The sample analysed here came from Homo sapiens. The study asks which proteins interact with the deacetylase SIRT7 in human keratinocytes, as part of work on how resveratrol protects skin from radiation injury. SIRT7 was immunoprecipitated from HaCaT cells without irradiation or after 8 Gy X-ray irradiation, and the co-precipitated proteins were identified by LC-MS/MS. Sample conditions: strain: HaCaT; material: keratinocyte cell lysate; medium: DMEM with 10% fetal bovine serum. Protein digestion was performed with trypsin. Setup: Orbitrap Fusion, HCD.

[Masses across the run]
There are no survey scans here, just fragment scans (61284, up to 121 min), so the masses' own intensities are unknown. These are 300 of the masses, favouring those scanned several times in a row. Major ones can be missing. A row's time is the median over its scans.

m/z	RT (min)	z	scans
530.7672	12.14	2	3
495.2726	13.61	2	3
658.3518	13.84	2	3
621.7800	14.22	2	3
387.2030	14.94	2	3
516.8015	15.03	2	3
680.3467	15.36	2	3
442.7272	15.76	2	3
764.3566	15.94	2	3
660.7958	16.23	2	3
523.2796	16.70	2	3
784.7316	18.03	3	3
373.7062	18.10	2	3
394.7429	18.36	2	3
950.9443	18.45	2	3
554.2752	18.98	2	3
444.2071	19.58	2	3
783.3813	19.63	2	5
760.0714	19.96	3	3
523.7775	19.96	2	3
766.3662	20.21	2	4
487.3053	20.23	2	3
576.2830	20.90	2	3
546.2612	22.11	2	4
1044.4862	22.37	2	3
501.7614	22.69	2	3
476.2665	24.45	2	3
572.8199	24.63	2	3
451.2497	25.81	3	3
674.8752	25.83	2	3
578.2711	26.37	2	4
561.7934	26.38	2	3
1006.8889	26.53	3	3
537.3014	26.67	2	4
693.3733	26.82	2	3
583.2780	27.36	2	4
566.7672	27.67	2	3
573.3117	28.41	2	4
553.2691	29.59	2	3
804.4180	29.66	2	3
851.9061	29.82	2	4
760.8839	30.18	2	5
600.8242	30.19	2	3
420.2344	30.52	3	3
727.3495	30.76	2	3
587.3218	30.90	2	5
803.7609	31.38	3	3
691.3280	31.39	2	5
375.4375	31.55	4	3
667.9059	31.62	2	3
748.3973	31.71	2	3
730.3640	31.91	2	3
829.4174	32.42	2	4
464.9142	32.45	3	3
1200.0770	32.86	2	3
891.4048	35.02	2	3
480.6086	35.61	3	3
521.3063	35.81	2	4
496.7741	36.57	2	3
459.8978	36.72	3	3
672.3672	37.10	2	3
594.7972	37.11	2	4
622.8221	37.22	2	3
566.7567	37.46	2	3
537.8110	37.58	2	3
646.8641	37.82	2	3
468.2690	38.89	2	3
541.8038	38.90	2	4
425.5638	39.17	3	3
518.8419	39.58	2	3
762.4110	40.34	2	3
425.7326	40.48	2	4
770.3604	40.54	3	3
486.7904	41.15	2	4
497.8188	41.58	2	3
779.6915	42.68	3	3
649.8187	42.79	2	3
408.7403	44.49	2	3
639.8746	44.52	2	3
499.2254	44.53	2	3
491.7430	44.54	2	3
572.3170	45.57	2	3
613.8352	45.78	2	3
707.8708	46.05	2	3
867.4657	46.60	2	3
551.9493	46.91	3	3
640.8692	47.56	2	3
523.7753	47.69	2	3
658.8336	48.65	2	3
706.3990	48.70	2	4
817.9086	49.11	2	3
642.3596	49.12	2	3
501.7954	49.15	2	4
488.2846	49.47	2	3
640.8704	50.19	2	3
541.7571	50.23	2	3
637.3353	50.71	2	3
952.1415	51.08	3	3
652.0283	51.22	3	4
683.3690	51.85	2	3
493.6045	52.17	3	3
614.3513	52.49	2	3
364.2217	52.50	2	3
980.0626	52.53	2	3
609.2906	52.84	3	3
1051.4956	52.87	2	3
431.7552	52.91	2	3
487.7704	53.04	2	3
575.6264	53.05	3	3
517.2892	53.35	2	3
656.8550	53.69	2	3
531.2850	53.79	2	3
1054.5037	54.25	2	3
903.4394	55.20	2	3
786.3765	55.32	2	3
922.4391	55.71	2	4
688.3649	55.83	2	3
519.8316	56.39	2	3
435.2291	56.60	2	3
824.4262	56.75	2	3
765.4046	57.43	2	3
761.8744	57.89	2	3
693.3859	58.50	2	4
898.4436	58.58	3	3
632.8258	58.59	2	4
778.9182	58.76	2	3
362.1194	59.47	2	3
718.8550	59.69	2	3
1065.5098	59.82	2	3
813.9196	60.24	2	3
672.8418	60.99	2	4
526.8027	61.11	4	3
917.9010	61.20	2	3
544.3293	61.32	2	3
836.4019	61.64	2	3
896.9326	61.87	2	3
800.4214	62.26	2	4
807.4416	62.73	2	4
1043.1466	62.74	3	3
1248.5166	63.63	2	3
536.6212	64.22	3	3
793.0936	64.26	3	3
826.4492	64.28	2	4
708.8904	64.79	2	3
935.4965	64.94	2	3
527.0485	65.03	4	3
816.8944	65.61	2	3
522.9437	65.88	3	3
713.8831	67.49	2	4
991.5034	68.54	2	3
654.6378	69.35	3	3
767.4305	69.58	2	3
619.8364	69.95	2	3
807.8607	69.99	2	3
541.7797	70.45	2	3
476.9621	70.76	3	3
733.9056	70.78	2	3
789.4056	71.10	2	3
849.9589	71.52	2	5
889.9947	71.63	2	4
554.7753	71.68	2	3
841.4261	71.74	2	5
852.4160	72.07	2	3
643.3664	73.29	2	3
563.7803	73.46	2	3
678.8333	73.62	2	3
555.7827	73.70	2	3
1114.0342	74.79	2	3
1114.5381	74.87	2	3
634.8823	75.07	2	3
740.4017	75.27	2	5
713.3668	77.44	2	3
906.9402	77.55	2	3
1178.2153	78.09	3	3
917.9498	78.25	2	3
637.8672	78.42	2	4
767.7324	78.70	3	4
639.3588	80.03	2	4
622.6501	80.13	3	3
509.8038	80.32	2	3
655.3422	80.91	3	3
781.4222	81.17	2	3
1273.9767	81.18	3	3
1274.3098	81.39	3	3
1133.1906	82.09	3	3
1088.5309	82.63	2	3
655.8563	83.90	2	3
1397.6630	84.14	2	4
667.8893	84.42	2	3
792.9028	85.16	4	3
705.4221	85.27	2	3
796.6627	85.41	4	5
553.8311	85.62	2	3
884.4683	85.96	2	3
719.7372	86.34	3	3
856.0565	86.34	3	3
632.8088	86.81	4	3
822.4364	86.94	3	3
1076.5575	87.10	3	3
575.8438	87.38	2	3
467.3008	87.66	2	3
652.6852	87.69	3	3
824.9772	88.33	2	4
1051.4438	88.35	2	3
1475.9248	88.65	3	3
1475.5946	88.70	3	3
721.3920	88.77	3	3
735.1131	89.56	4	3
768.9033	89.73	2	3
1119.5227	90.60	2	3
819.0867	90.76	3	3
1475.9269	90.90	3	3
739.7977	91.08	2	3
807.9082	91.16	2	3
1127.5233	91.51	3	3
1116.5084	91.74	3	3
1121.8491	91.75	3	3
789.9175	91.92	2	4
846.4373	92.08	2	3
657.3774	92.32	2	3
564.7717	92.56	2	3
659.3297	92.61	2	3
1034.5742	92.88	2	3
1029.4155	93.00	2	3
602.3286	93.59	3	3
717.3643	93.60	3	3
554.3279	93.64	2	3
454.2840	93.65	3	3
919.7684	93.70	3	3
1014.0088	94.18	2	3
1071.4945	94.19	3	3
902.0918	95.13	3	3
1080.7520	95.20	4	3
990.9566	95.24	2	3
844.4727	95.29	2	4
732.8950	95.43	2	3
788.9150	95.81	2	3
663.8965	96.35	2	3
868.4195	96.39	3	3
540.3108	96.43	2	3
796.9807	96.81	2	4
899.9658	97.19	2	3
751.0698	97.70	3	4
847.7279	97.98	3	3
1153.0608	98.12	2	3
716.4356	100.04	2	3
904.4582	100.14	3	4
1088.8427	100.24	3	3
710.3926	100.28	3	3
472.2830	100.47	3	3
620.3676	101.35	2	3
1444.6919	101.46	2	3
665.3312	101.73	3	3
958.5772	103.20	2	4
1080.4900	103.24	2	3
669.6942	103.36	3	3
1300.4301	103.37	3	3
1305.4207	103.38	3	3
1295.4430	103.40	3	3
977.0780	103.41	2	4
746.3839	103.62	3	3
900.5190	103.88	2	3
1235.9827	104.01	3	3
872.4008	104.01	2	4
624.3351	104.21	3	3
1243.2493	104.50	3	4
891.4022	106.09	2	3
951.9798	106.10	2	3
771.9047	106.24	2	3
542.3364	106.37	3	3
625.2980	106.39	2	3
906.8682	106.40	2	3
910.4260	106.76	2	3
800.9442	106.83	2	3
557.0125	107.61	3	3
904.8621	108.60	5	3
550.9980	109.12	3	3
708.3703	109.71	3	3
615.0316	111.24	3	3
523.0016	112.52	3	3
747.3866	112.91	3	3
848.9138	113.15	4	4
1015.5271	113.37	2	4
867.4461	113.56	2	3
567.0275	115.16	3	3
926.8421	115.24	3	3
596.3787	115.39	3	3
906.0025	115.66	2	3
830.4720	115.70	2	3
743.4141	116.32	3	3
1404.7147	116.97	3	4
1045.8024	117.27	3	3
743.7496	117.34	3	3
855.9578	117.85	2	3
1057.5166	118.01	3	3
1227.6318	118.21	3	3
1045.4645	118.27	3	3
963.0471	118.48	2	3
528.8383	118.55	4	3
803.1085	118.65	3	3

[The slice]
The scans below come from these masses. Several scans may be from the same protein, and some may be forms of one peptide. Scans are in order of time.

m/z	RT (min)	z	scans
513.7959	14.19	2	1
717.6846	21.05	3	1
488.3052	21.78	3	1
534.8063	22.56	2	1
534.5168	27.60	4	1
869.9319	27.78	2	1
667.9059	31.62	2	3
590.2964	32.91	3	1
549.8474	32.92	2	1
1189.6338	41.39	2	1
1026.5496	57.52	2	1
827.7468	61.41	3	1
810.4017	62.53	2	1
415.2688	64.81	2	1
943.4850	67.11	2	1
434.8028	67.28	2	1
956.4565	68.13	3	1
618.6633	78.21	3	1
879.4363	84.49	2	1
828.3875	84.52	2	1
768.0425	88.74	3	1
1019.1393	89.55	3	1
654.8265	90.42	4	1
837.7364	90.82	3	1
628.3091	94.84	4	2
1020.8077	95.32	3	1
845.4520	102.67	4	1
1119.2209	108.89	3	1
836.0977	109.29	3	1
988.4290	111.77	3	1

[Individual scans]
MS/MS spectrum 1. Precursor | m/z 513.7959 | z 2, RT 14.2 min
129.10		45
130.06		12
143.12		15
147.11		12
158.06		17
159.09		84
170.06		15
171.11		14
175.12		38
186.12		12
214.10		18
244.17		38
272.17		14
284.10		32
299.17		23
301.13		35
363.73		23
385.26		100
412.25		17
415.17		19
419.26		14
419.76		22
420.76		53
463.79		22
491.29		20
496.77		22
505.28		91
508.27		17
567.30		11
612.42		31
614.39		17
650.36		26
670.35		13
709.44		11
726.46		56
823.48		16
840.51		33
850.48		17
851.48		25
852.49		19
Top candidate: WNNVKPIR
Posterior probability: 99%
Close rivals: none close
Source protein: Integrin alpha-6 (ITGA6, P23229)
Fragment assignments: y1 = 175.12 | y3 = 385.26 | y5 = 612.42 | y6 = 726.46 | y6++ = 363.73 | y7 = 840.51 | y7++ = 420.76 | b2 = 301.13 | b3 = 415.17 | y6-NH3 = 709.44 | y7-NH3 = 823.48 | y7-NH3++ = 412.25 | b2-NH3 = 284.10 | parent-NH3++ = 505.28 | imm(W) = 159.09

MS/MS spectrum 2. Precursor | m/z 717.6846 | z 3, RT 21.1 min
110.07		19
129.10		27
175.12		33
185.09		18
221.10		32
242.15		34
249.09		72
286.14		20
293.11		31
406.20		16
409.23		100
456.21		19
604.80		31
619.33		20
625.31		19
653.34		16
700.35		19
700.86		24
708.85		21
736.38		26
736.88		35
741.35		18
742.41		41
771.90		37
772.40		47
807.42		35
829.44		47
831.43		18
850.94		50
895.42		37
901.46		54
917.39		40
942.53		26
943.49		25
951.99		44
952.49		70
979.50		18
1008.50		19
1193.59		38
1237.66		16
Top candidate: M(ox)TTTSAAAYGTHLSPHVPHR
Posterior probability: 99%
Close rivals: none close
Source protein: Integrin beta-4 (ITGB4, P16144)
Fragment assignments: y1 = 175.12 | y3 = 409.23 | y6 = 742.41 | y7 = 829.44 | y8 = 942.53 | y11 = 1237.66 | y11++ = 619.33 | y12++ = 700.86 | y13++ = 736.38 | y14++ = 771.90 | y15++ = 807.42 | y16++ = 850.94 | y17++ = 901.46 | y18++ = 951.99 | b2 = 249.09 | b2-CH4SO = 185.09 | b3-CH4SO = 286.14 | a2 = 221.10 | imm(H) = 110.07 | y13++ isotope = 736.88 | y14++ isotope = 772.40 | y18++ isotope = 952.49

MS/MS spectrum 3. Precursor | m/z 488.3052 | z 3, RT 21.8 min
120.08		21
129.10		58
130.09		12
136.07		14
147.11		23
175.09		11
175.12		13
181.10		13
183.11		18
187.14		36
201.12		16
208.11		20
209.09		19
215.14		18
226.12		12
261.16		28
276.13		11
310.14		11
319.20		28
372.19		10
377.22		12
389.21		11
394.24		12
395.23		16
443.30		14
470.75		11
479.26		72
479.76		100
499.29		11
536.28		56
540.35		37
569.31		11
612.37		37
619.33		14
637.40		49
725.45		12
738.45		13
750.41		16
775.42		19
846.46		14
Top candidate: GKLEAIITPPPAKK
Posterior probability: 99%
Close rivals: none close
Source protein: Core histone macro-H2A.1 (MACROH2A1, O75367)
Fragment assignments: y1 = 147.11 | y4 = 443.30 | y5 = 540.35 | y6 = 637.40 | y6++ = 319.20 | y7 = 738.45 | b5 = 499.29 | b6 = 612.37 | b7 = 725.45 | y1-H2O = 129.10 | y1-NH3 = 130.09 | int PPAK = 394.24

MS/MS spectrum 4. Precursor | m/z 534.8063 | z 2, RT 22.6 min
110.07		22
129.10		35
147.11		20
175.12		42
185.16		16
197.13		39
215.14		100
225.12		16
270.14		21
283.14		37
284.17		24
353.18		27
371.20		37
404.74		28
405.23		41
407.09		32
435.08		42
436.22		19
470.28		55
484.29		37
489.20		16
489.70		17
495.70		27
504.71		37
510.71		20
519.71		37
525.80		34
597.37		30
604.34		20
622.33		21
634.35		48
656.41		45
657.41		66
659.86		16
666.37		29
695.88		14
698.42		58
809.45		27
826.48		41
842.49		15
Top candidate: EIQTLLSHK
Posterior probability: 99%
Close rivals: none close
Source protein: Nucleolar protein 14 (NOP14, P78316)
Fragment assignments: y1 = 147.11 | y2 = 284.17 | y3 = 371.20 | y4 = 484.29 | y5 = 597.37 | y7 = 826.48 | y8++ = 470.28 | b6 = 698.42 | y1-H2O = 129.10 | y7-NH3 = 809.45 | y7-H2O++ = 404.74 | y7-NH3++ = 405.23 | b2-H2O = 225.12 | b3-H2O = 353.18 | a2 = 215.14 | parent-H2O++ = 525.80 | imm(H) = 110.07

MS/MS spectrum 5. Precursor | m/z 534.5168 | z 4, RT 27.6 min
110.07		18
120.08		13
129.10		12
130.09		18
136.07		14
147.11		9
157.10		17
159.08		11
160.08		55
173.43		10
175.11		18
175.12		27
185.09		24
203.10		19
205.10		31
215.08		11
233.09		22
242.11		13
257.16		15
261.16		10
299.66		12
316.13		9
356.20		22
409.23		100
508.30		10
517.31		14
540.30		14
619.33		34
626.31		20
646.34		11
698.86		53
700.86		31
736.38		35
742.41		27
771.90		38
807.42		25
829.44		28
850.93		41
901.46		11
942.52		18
Compared with scan 2, this peptide measures about 15.99 Da lighter. Shared peaks include that scan's y8, y11++, y12++, y13++, y14++, y15++, y16++ and y17++. Moved by the same mass: that scan's b2 to 233.09.
Top candidate: MTTTSAAAYGTHLSPHVPHR
Posterior probability: 99%
Close rivals: none close
Source protein: Integrin beta-4 (ITGB4, P16144)
Fragment assignments: y1 = 175.12 | y3 = 409.23 | y4 = 508.30 | y6 = 742.41 | y7 = 829.44 | y8 = 942.52 | y9++ = 540.30 | y11++ = 619.33 | y12++ = 700.86 | y13++ = 736.38 | y14++ = 771.90 | y15++ = 807.42 | y16++ = 850.93 | y17++ = 901.46 | b2 = 233.09 | b2-H2O = 215.08 | b3-H2O = 316.13 | a2 = 205.10 | int SP-CO = 157.10 | int SA = 159.08 | int TT-CO = 175.11 | int SP = 185.09 | int TT = 203.10 | imm(H) = 110.07 | imm(Y) = 136.07

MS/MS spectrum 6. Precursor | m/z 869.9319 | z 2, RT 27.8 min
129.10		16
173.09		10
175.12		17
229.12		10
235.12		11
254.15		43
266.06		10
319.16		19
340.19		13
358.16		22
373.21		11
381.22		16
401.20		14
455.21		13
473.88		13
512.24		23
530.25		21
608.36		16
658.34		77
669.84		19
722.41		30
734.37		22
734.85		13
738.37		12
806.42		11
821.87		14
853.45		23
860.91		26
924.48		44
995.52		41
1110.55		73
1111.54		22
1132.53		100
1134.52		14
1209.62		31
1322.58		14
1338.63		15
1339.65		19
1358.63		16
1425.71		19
Top candidate: ATVEEVDAAMNARPHK
Posterior probability: 99%
Close rivals: none close
Source protein: Heterogeneous nuclear ribonucleoprotein A1 (HNRNPA1, P09651) (or a close relative)
Fragment assignments: y3 = 381.22 | y5 = 608.36 | y6 = 722.41 | y7 = 853.45 | y8 = 924.48 | y9 = 995.52 | y10 = 1110.55 | y11 = 1209.62 | y12++ = 669.84 | y13++ = 734.37 | b2 = 173.09 | b4 = 401.20 | b5 = 530.25 | b13 = 1358.63 | y1-H2O = 129.10 | b3-H2O = 254.15 | b5-H2O = 512.24 | a4 = 373.21 | parent-H2O++ = 860.91 | int VE = 229.12 | int PH = 235.12 | int VEE = 358.16

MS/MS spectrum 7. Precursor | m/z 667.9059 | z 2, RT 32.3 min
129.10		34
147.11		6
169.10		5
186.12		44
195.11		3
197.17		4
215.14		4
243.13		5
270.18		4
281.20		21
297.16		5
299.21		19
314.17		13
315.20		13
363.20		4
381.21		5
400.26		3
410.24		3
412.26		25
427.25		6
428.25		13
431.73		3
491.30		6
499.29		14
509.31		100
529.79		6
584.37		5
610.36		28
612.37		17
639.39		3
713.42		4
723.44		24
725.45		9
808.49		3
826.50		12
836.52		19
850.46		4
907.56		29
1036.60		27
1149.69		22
Against scan 3, the neutral mass is about 128.10 Da lighter. The peaks in common include that scan's b5, b6, b7 and y1. Shifted by that mass: scan 3's y4 to 315.20 (y3 here), y5 to 412.26 (y4 here), y6 to 509.31 (y5 here), y7 to 610.36 (y6 here).
Top candidate: GKLEAIITPPPAK
Posterior probability: 99%
Close rivals: none close
Source protein: Core histone macro-H2A.1 (MACROH2A1, O75367)
Fragment assignments: y1 = 147.11 | y3 = 315.20 | y4 = 412.26 | y5 = 509.31 | y6 = 610.36 | y7 = 723.44 | y8 = 836.52 | y9 = 907.56 | y10 = 1036.60 | y11 = 1149.69 | y12++ = 639.39 | b2 = 186.12 | b3 = 299.21 | b4 = 428.25 | b5 = 499.29 | b6 = 612.37 | b7 = 725.45 | b8 = 826.50 | y1-H2O = 129.10 | b2-NH3 = 169.10 | b3-H2O = 281.20 | b4-H2O = 410.24 | b8-H2O = 808.49 | a4 = 400.26 | a6 = 584.37 | int PP = 195.11 | int IT = 215.14 | int LE = 243.13 | int LEA = 314.17 | int PPPA = 363.20 | int LEAI = 427.25

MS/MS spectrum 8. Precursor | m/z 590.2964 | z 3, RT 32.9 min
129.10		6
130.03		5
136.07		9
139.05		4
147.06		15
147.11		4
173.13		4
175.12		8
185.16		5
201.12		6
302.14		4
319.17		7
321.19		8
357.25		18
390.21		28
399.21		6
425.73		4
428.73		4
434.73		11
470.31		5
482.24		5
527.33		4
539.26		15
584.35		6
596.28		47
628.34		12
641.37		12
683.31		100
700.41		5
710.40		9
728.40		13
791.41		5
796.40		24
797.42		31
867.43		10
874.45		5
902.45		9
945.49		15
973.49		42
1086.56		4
Top candidate: RISIGGGSC[+71.0371]AISGGYGSR
Posterior probability: 90%
Close rivals: none close
Source protein: Keratin, type II cytoskeletal 6A (KRT6A, P02538) (or a close relative)
Fragment assignments: y1 = 175.12 | y3 = 319.17 | y4 = 482.24 | y5 = 539.26 | y6 = 596.28 | y7 = 683.31 | y8 = 796.40 | y9 = 867.43 | b4 = 470.31 | b5 = 527.33 | b6 = 584.35 | b7 = 641.37 | b7++ = 321.19 | b8 = 728.40 | b9 = 902.45 | b10 = 973.49 | b11 = 1086.56 | y3-NH3 = 302.14 | b8-H2O = 710.40 | a8 = 700.41 | a10 = 945.49 | int IS-CO = 173.13 | int IS = 201.12 | imm(Y) = 136.07

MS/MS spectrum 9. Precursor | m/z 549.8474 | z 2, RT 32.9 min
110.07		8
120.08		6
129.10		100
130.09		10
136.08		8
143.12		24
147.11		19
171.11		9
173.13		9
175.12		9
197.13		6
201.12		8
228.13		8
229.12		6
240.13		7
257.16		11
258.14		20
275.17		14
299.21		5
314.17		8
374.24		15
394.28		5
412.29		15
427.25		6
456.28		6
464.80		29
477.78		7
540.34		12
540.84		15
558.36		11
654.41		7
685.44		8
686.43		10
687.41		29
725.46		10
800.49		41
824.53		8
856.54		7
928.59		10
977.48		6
Top candidate: GLKLEAIVQK
Posterior probability: 99%
Close rivals: none close
Source protein: Transcription factor 20 (TCF20, Q9UGU0) (or a close relative)
Fragment assignments: y1 = 147.11 | y2 = 275.17 | y3 = 374.24 | y5 = 558.36 | y6 = 687.41 | y7 = 800.49 | y8 = 928.59 | y8++ = 464.80 | b2 = 171.11 | b3 = 299.21 | b4 = 412.29 | b7 = 725.46 | b8 = 824.53 | y1-H2O = 129.10 | y1-NH3 = 130.09 | y2-H2O = 257.16 | y2-NH3 = 258.14 | y8-NH3++ = 456.28 | b4-H2O = 394.28 | a2 = 143.12 | parent-H2O++ = 540.84 | int VQ = 228.13 | int LEA = 314.17 | int LEAI = 427.25

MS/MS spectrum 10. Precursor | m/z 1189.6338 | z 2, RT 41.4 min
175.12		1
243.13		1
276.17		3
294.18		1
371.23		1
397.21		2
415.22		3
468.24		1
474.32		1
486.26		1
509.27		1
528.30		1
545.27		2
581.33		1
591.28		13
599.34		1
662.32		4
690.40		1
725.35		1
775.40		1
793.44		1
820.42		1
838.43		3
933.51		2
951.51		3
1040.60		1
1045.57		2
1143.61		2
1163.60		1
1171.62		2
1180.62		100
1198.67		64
Top candidate: no confident match

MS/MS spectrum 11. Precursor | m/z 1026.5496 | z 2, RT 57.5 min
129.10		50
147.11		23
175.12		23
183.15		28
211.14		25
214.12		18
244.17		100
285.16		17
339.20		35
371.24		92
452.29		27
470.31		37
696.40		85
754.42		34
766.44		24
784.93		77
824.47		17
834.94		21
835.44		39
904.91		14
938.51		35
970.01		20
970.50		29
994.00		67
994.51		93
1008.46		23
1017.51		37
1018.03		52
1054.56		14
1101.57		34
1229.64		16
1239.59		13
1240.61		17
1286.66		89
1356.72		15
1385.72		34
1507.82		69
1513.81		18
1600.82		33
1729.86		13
Top candidate: LPLQSQVGQYNQPEVPVR
Posterior probability: 98%
Close rivals: none close
Source protein: Transcription factor 20 (TCF20, Q9UGU0)
Fragment assignments: y1 = 175.12 | y3 = 371.24 | y4 = 470.31 | y6 = 696.40 | y7 = 824.47 | y8 = 938.51 | y9 = 1101.57 | y10 = 1229.64 | y11 = 1286.66 | y12 = 1385.72 | y14 = 1600.82 | y17++ = 970.01 | b2 = 211.14 | b4 = 452.29 | b7 = 766.44 | a2 = 183.15 | parent-NH3++ = 1018.03 | int QVG = 285.16 | int PLQ = 339.20 | y17++ isotope = 970.50

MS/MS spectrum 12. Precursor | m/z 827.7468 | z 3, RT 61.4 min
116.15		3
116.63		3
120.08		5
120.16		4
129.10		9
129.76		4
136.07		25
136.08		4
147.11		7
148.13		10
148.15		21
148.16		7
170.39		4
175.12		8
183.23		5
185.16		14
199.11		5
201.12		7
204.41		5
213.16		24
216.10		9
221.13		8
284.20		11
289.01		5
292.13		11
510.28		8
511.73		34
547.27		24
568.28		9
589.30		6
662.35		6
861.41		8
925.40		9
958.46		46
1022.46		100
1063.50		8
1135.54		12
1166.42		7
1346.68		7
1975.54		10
Top candidate: VLAPASTLQSSYQIPTENSM(ox)TAR
Posterior probability: 90%
Close rivals: none close
Source protein: Desmoglein-2 (DSG2, Q14126)
Fragment assignments: y1 = 175.12 | y8 = 925.40 | y9 = 1022.46 | y9++ = 511.73 | y10 = 1135.54 | y10++ = 568.28 | b2 = 213.16 | b3 = 284.20 | b13 = 1346.68 | y9-CH4SO = 958.46 | a2 = 185.16 | int PT = 199.11 | int QS = 216.10 | int YQ = 292.13 | imm(Y) = 136.07

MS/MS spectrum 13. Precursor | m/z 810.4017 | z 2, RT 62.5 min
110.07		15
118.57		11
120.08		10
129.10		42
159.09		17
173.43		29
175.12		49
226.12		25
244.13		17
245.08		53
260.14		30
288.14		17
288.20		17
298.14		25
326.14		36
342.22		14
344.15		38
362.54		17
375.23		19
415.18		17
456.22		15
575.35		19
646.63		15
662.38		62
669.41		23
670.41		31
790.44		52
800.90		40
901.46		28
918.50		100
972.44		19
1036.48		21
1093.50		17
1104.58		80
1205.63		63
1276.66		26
Top candidate: EDVATWQQSSLSLR
Posterior probability: 99%
Close rivals: none close
Source protein: Nucleolar protein 14 (NOP14, P78316)
Fragment assignments: y1 = 175.12 | y2 = 288.20 | y3 = 375.23 | y5 = 575.35 | y6 = 662.38 | y7 = 790.44 | y8 = 918.50 | y9 = 1104.58 | y10 = 1205.63 | y11 = 1276.66 | b2 = 245.08 | b3 = 344.15 | b4 = 415.18 | y8-NH3 = 901.46 | b3-H2O = 326.14 | int TW-CO = 260.14 | int TW = 288.14 | imm(W) = 159.09

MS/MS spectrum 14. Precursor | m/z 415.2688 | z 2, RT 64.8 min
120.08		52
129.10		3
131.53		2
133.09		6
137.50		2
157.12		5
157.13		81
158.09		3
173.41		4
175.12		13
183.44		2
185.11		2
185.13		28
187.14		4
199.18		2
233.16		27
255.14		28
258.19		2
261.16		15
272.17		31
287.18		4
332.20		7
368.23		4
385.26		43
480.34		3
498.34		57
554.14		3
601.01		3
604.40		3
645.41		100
Top candidate: ALFLIPR
Posterior probability: 95%
Close rivals: none close
Source protein: Mitogen-activated protein kinase kinase kinase kinase 4 (MAP4K4, O95819) (or a close relative)
Fragment assignments: y1 = 175.12 | y2 = 272.17 | y3 = 385.26 | y4 = 498.34 | y5 = 645.41 | b2 = 185.13 | b3 = 332.20 | y1-NH3 = 158.09 | y2-NH3 = 255.14 | y3-NH3 = 368.23 | a2 = 157.13 | int LF-CO = 233.16 | int LF = 261.16 | imm(F) = 120.08

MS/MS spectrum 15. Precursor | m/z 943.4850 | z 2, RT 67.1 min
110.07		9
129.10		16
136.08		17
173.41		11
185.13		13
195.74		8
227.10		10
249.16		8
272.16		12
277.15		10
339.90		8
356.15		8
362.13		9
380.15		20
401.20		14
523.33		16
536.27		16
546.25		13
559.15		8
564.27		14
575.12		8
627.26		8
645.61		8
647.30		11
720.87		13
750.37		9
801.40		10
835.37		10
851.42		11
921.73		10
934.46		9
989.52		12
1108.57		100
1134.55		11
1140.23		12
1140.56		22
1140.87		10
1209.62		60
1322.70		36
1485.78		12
Top candidate: LASEYLTPEEMVTFKK
Posterior probability: 90%
Close rivals: none close
Source protein: U4/U6.U5 tri-snRNP-associated protein 1 (SART1, O43290)
Fragment assignments: y4 = 523.33 | y9 = 1108.57 | y10 = 1209.62 | y11 = 1322.70 | y12 = 1485.78 | y14++ = 851.42 | b2 = 185.13 | b3 = 272.16 | b4 = 401.20 | b5 = 564.27 | y1-H2O = 129.10 | b5-H2O = 546.25 | int PE = 227.10 | int YL = 277.15 | int PEE = 356.15 | int SEY-H2O = 362.13 | int SEY = 380.15 | imm(Y) = 136.08

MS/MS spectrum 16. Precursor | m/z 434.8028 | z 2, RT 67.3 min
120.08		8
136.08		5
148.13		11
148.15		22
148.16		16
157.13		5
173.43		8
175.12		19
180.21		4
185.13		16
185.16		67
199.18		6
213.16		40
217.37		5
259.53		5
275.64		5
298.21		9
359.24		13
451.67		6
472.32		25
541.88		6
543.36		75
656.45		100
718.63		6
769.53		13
Top candidate: VLIALLAR
Posterior probability: 99%
Close rivals: none close
Source protein: Procollagen galactosyltransferase 1 (COLGALT1, Q8NBJ5)
Fragment assignments: y1 = 175.12 | y3 = 359.24 | y4 = 472.32 | y5 = 543.36 | y6 = 656.45 | y7 = 769.53 | b2 = 213.16 | a2 = 185.16 | int IA-CO = 157.13 | int IA = 185.13 | int LIA = 298.21

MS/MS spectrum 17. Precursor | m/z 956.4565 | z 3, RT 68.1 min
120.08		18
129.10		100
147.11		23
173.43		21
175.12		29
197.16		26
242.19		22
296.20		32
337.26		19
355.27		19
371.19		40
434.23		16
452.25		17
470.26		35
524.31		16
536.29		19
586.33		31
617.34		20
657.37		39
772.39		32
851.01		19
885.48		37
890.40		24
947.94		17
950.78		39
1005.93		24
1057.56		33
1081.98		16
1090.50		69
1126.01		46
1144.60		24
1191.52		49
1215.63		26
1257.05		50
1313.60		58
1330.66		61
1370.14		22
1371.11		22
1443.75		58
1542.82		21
Top candidate: KLLMM[+15.9949]AGIDDCYTSARGCTATLGNFAK
Posterior probability: 55%
Close rivals: none close
Source protein: Small ribosomal subunit protein uS5 (RPS2, P15880), if the peptide is right
Fragment assignments: y1 = 147.11 | y5 = 536.29 | y23++ = 1191.52 | y24++ = 1257.05 | y25++ = 1313.60 | y26++ = 1370.14 | b2 = 242.19 | b3 = 355.27 | y1-H2O = 129.10 | b3-H2O = 337.26 | parent-NH3+++ = 950.78 | imm(F) = 120.08

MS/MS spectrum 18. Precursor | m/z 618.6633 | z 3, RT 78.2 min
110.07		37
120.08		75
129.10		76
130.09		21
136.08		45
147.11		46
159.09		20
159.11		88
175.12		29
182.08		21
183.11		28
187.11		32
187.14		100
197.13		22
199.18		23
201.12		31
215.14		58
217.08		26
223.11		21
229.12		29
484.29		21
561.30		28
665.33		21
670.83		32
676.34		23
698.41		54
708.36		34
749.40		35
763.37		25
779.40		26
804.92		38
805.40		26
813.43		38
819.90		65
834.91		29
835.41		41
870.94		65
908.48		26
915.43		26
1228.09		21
Top candidate: LDQDWKEIQTLLSHK
Posterior probability: 99%
Close rivals: none close
Source protein: Nucleolar protein 14 (NOP14, P78316)
Fragment assignments: y1 = 147.11 | y4 = 484.29 | y6 = 698.41 | y12++ = 749.40 | y13++ = 813.43 | y14++ = 870.94 | b2 = 229.12 | y1-H2O = 129.10 | y1-NH3 = 130.09 | y13-NH3++ = 804.92 | a2 = 201.12 | imm(H) = 110.07 | imm(W) = 159.09

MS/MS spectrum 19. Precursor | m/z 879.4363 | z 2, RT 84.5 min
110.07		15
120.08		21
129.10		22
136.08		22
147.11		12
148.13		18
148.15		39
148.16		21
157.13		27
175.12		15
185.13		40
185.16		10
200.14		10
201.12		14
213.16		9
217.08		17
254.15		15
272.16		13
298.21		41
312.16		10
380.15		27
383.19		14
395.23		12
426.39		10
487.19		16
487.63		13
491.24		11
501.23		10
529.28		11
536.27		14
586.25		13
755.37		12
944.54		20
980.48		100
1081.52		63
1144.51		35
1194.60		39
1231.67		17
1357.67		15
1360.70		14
Relative to scan 15, this peptide measures about 128.10 Da lighter. The peaks in common include that scan's b2 and b3. Shifted by that mass: that scan's y4 to 395.23 (y3 here), y9 to 980.48 (y8 here), y10 to 1081.52 (y9 here), y11 to 1194.60 (y10 here), y12 to 1357.67 (y11 here).
Top candidate: LASEYLTPEEMVTFK
Posterior probability: 99%
Close rivals: none close
Source protein: U4/U6.U5 tri-snRNP-associated protein 1 (SART1, O43290)
Fragment assignments: y1 = 147.11 | y3 = 395.23 | y8 = 980.48 | y9 = 1081.52 | y10 = 1194.60 | y11 = 1357.67 | b2 = 185.13 | b3 = 272.16 | y1-H2O = 129.10 | b3-H2O = 254.15 | b4-H2O = 383.19 | a2 = 157.13 | int VT = 201.12 | int SE = 217.08 | int SEY = 380.15 | int PEEM = 487.19 | int PEEMV = 586.25 | imm(F) = 120.08 | imm(Y) = 136.08

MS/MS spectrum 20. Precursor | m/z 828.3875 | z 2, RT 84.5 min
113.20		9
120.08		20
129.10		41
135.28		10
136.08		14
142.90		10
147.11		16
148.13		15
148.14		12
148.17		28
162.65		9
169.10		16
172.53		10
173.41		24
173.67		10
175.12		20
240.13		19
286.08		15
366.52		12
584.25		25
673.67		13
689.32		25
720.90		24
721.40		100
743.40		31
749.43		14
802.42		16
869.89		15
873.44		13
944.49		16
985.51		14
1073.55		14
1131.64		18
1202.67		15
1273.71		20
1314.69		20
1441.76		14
Top candidate: [-17.0265]-QC[+71.0371]ANLQAAIADAEQR
Posterior probability: 90%
Close rivals: none close
Source protein: Keratin, type II cytoskeletal 6A (KRT6A, P02538) (or a close relative)
Fragment assignments: y1 = 175.12 | y6 = 689.32 | y7 = 802.42 | y8 = 873.44 | y9 = 944.49 | b2 = 286.08 | b5 = 584.25

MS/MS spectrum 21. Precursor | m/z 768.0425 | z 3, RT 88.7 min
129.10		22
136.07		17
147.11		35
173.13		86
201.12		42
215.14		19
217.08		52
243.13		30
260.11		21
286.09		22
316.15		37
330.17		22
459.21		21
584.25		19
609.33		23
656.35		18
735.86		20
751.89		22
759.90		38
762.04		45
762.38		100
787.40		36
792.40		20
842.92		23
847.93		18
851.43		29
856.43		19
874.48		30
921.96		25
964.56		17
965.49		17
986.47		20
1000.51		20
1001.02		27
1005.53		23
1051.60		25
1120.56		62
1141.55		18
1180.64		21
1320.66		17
Top candidate: QC[+71.0371]ANLQAAIADAEQRGEMALK
Posterior probability: 90%
Close rivals: none close
Source protein: Keratin, type II cytoskeletal 6A (KRT6A, P02538) (or a close relative)
Fragment assignments: y1 = 147.11 | y14++ = 751.89 | y15++ = 787.40 | y16++ = 851.43 | y19++ = 1000.51 | b18++ = 986.47 | y1-H2O = 129.10 | y16-NH3++ = 842.92 | b2-NH3 = 286.09 | b5-NH3 = 584.25 | parent-H2O+++ = 762.04 | parent-NH3+++ = 762.38 | y19++ isotope = 1001.02
Looks chimeric with: TDLEMQIESLNEELAYM(ox)KK, charge 3, m/z 767.71; its peaks: b2 = 217.08 | b3 = 330.17 | b4 = 459.21 | y5 = 656.35 | y9 = 1141.55

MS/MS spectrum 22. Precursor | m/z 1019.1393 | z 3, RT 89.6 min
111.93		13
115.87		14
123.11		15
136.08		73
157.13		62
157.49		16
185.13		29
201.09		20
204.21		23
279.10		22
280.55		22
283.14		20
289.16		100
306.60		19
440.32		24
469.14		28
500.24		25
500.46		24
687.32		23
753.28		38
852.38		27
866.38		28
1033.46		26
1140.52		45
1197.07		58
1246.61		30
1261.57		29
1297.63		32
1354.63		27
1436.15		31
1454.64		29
Top candidate: ALYDAELSQMQTHISDTSVVLSM(ox)DN(deam)NR
Posterior probability: 85%
Close rivals: none close
Source protein: Keratin, type II cytoskeletal 6A (KRT6A, P02538) (or a close relative)
Fragment assignments: y2 = 289.16 | y6 = 753.28 | y7 = 866.38 | y13 = 1454.64 | y20++ = 1140.52 | y21++ = 1197.07 | y22++ = 1261.57 | y24++ = 1354.63 | y25++ = 1436.15 | b2 = 185.13 | a2 = 157.13 | int AE = 201.09 | int YD = 279.10 | imm(Y) = 136.08

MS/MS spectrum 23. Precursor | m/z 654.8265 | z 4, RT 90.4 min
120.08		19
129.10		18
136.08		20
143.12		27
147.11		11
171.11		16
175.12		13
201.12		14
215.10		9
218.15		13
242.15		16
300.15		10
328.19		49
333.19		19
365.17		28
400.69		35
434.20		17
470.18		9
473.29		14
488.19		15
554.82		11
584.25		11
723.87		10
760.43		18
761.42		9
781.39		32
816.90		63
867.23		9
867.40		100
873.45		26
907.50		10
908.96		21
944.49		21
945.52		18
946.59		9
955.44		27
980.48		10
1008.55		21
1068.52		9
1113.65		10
Against scan 21, the neutral mass is about 314.17 Da heavier. The peaks in common include that scan's y1. Shifted by that mass, divided by the ion's charge: scan 21's y14++ to 908.96 (y17++ here), y15++ to 944.49 (y18++ here).
Top candidate: QC[+71.0371]ANLQAAIADAEQRGEMALKDAK
Posterior probability: 90%
Close rivals: none close
Source protein: Keratin, type II cytoskeletal 6A (KRT6A, P02538) (or a close relative)
Fragment assignments: y1 = 147.11 | y2 = 218.15 | y13++ = 723.87 | y14++ = 781.39 | y15++ = 816.90 | y16++ = 873.45 | y17++ = 908.96 | y18++ = 944.49 | b4 = 488.19 | y1-H2O = 129.10 | y2-NH3 = 201.12 | b4-H2O = 470.18 | b5-NH3 = 584.25
Looks chimeric with: GLETFSQLVWK, charge 2, m/z 654.35; its peaks: b2 = 171.11 | b3 = 300.15 | y2 = 333.19 | y6 = 760.43 | y7 = 907.50 | y8 = 1008.55

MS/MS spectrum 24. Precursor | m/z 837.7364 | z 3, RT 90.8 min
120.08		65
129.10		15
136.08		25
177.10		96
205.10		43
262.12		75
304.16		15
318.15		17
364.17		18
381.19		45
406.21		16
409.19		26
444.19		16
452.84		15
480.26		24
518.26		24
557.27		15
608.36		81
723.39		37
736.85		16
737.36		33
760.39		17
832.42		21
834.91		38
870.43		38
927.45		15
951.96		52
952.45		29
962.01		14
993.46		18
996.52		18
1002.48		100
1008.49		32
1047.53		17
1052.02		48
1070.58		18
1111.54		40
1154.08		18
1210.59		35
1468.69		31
Top candidate: GFGFVTYATVEEVDAAMN(deam)ARPHK
Posterior probability: 99%
Close rivals: none close
Source protein: Heterogeneous nuclear ribonucleoprotein A1 (HNRNPA1, P09651) (or a close relative)
Fragment assignments: y5 = 608.36 | y6 = 723.39 | y9 = 996.52 | y10 = 1111.54 | y11 = 1210.59 | y13 = 1468.69 | y15++ = 834.91 | y16++ = 870.43 | y17++ = 951.96 | y18++ = 1002.48 | y19++ = 1052.02 | b2 = 205.10 | b3 = 262.12 | b4 = 409.19 | y1-H2O = 129.10 | y18-H2O++ = 993.46 | a2 = 177.10 | a4 = 381.19 | int GFV = 304.16 | imm(F) = 120.08 | imm(Y) = 136.08

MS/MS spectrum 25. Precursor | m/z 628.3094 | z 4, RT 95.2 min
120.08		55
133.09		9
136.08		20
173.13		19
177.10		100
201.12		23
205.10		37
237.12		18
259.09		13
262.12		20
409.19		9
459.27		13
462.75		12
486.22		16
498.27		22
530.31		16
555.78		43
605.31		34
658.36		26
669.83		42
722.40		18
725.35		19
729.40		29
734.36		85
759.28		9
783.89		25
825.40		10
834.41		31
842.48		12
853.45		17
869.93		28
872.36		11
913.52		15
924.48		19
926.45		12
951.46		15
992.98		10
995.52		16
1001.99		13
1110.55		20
Relative to scan 24, the neutral mass is about 0.98 Da lighter. The peaks in common include scan 24's b2, b3 and b4. Moved by the same mass, divided by the ion's charge: that scan's y6 to 722.40, y9 to 995.52, y10 to 1110.55, y15++ to 834.41, y16++ to 869.93.
Top candidate: GFGFVTYATVEEVDAAMNARPHK
Posterior probability: 99%
Close rivals: none close
Source protein: Heterogeneous nuclear ribonucleoprotein A1 (HNRNPA1, P09651) (or a close relative)
Fragment assignments: y6 = 722.40 | y7 = 853.45 | y8 = 924.48 | y8++ = 462.75 | y9 = 995.52 | y9++ = 498.27 | y10 = 1110.55 | y10++ = 555.78 | y11++ = 605.31 | y12++ = 669.83 | y13++ = 734.36 | y14++ = 783.89 | y15++ = 834.41 | y16++ = 869.93 | y17++ = 951.46 | y18++ = 1001.99 | b2 = 205.10 | b3 = 262.12 | b4 = 409.19 | y13-H2O++ = 725.35 | y18-H2O++ = 992.98 | b8-H2O = 825.40 | b9-H2O = 926.45 | a2 = 177.10 | int VT-CO = 173.13 | int VT = 201.12 | int EE = 259.09 | imm(F) = 120.08 | imm(Y) = 136.08

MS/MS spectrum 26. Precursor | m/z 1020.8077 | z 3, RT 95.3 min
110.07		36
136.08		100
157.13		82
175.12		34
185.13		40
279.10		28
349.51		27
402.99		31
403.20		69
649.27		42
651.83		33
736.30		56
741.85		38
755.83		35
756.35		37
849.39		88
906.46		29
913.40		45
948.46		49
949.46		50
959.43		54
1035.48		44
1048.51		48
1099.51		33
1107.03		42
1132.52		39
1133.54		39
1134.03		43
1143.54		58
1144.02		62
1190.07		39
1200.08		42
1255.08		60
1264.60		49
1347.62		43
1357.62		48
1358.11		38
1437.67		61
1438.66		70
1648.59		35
Top candidate: not identified

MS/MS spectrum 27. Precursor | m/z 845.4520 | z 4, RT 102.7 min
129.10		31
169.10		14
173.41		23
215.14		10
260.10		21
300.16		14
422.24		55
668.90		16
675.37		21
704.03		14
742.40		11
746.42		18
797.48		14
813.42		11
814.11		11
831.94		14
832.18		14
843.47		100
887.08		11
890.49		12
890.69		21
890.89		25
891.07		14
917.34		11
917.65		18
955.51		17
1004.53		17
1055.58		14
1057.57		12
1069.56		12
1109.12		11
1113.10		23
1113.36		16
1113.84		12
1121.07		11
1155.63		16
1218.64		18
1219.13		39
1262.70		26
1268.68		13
Top candidate: VPLFIRPEDDDEKQ(deam)LLVEAIDVPAGTATLGR
Posterior probability: 45%
Close rivals: none close
Source protein: Integrin beta-4 (ITGB4, P16144), if the peptide is right
Fragment assignments: y7 = 675.37 | y8 = 746.42 | y9 = 843.47 | y9++ = 422.24 | y11 = 1057.57 | b16++ = 955.51 | b18++ = 1069.56 | b21++ = 1219.13 | b22++ = 1268.68 | int VEA = 300.16

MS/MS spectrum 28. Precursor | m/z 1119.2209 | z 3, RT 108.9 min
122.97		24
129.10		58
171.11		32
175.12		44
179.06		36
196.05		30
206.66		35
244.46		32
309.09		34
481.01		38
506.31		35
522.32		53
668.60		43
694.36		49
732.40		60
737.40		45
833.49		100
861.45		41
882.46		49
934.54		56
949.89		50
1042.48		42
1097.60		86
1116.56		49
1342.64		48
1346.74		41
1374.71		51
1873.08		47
Top candidate: GKSQAFLEMASEEAAVTMVNYYTPITPHLR selected as M+1
Posterior probability: 90%
Close rivals: none close
Source protein: Polypyrimidine tract-binding protein 3 (PTBP3, O95758)
Fragment assignments: y1 = 175.12 | y4 = 522.32 | y7 = 833.49 | y8 = 934.54 | y9 = 1097.60 | y11 = 1374.71 | y12++ = 737.40 | b7 = 732.40 | b8 = 861.45 | int AV = 171.11

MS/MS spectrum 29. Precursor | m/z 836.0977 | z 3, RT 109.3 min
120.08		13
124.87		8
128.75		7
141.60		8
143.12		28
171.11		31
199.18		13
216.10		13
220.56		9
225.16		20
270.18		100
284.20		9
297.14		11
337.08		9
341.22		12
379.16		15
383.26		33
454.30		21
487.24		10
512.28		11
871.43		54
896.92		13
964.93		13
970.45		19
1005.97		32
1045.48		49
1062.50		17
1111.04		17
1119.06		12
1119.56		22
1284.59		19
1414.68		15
Top candidate: GLVLIAFSQYLQQC[+71.0371]PFDEHVK
Posterior probability: 90%
Close rivals: none close
Source protein: Albumin (ALB, P02769, Bos taurus), a common contaminant
Fragment assignments: y4 = 512.28 | y7 = 871.43 | y8 = 1045.48 | y11 = 1414.68 | y14++ = 896.92 | y15++ = 970.45 | y16++ = 1005.97 | y17++ = 1062.50 | y18++ = 1119.06 | b2 = 171.11 | b3 = 270.18 | b4 = 383.26 | a2 = 143.12 | int SQ = 216.10 | int SQY = 379.16 | imm(F) = 120.08 | y18++ isotope = 1119.56

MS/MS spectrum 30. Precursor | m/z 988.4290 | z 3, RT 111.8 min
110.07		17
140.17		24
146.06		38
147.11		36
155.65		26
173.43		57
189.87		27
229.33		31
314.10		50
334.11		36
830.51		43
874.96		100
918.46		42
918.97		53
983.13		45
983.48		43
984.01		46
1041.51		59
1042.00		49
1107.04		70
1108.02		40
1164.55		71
Top candidate: [+42.0106]-MEDSMDMDMSPLRPQNYLFGC[+71.0371]ELK
Posterior probability: 90%
Close rivals: none close
Source protein: Nucleophosmin (NPM1, P06748)
Fragment assignments: y1 = 147.11 | y14++ = 874.96 | y15++ = 918.46 | y16++ = 984.01 | y17++ = 1041.51 | y18++ = 1107.04 | y19++ = 1164.55 | a1 = 146.06 | int DSM = 334.11

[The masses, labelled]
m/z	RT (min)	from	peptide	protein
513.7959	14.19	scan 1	WNNVKPIR	ITGA6
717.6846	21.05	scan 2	M(ox)TTTSAAAYGTHLSPHVPHR	ITGB4
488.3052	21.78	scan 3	GKLEAIITPPPAKK	MACROH2A1
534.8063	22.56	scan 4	EIQTLLSHK	NOP14
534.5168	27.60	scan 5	MTTTSAAAYGTHLSPHVPHR	ITGB4
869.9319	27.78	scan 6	ATVEEVDAAMNARPHK	HNRNPA1 (or a close relative)
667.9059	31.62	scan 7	GKLEAIITPPPAK	MACROH2A1
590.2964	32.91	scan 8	RISIGGGSC[+71.0371]AISGGYGSR	KRT6A (or a close relative)
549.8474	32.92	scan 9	GLKLEAIVQK	TCF20 (or a close relative)
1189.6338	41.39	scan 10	unknown	-
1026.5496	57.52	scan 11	LPLQSQVGQYNQPEVPVR	TCF20
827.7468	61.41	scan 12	VLAPASTLQSSYQIPTENSM(ox)TAR	DSG2
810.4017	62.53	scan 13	EDVATWQQSSLSLR	NOP14
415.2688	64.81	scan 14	ALFLIPR	MAP4K4 (or a close relative)
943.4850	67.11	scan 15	LASEYLTPEEMVTFKK	SART1
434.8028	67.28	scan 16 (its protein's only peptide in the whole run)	VLIALLAR	COLGALT1 (rests on one peptide)
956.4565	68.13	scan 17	KLLMM[+15.9949]AGIDDCYTSARGCTATLGNFAK (uncertain)	RPS2, if the peptide is right
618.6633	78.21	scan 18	LDQDWKEIQTLLSHK	NOP14
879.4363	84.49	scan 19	LASEYLTPEEMVTFK	SART1
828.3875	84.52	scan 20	[-17.0265]-QC[+71.0371]ANLQAAIADAEQR	KRT6A (or a close relative)
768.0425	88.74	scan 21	QC[+71.0371]ANLQAAIADAEQRGEMALK	KRT6A (or a close relative)
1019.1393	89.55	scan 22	ALYDAELSQMQTHISDTSVVLSM(ox)DN(deam)NR	KRT6A (or a close relative)
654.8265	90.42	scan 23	QC[+71.0371]ANLQAAIADAEQRGEMALKDAK	KRT6A (or a close relative)
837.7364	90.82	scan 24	GFGFVTYATVEEVDAAMN(deam)ARPHK	HNRNPA1 (or a close relative)
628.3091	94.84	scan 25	GFGFVTYATVEEVDAAMNARPHK	HNRNPA1 (or a close relative)
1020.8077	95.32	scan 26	unknown	-
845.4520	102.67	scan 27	VPLFIRPEDDDEKQ(deam)LLVEAIDVPAGTATLGR (only a guess)	ITGB4, if the peptide is right
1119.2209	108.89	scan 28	GKSQAFLEMASEEAAVTMVNYYTPITPHLR selected as M+1	PTBP3
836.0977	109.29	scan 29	GLVLIAFSQYLQQC[+71.0371]PFDEHVK	ALB of Bos taurus, a contaminant
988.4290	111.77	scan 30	[+42.0106]-MEDSMDMDMSPLRPQNYLFGC[+71.0371]ELK	NPM1

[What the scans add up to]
- Scans 3 and 7: 2 peptides of Core histone macro-H2A.1 (MACROH2A1, O75367). These scans cover residues 122-135 of its 369 residues.
- Scans 4, 13 and 18: 3 peptides of Nucleolar protein 14 (NOP14, P78316). These scans cover residues 221-235 and 654-667 of its 857 residues.
- Scans 6, 24 and 25: 2 peptides of Heterogeneous nuclear ribonucleoprotein A1 (HNRNPA1, P09651). These scans cover residues 56-78 of its 372 residues. Each could also come from a close relative.
- Scans 8, 20, 21, 22 and 23: 5 peptides of Keratin, type II cytoskeletal 6A (KRT6A, P02538). These scans cover residues 69-86, 300-326 and 401-424 of its 564 residues. Each could also come from a close relative.
- Scans 9 and 11: 2 peptides of Transcription factor 20 (TCF20, Q9UGU0). These scans cover residues 338-355 and 1349-1358 of its 1960 residues. 1 of the peptides could also come from a close relative.
- Scans 15 and 19: 2 peptides of U4/U6.U5 tri-snRNP-associated protein 1 (SART1, O43290). These scans cover residues 386-401 of its 800 residues.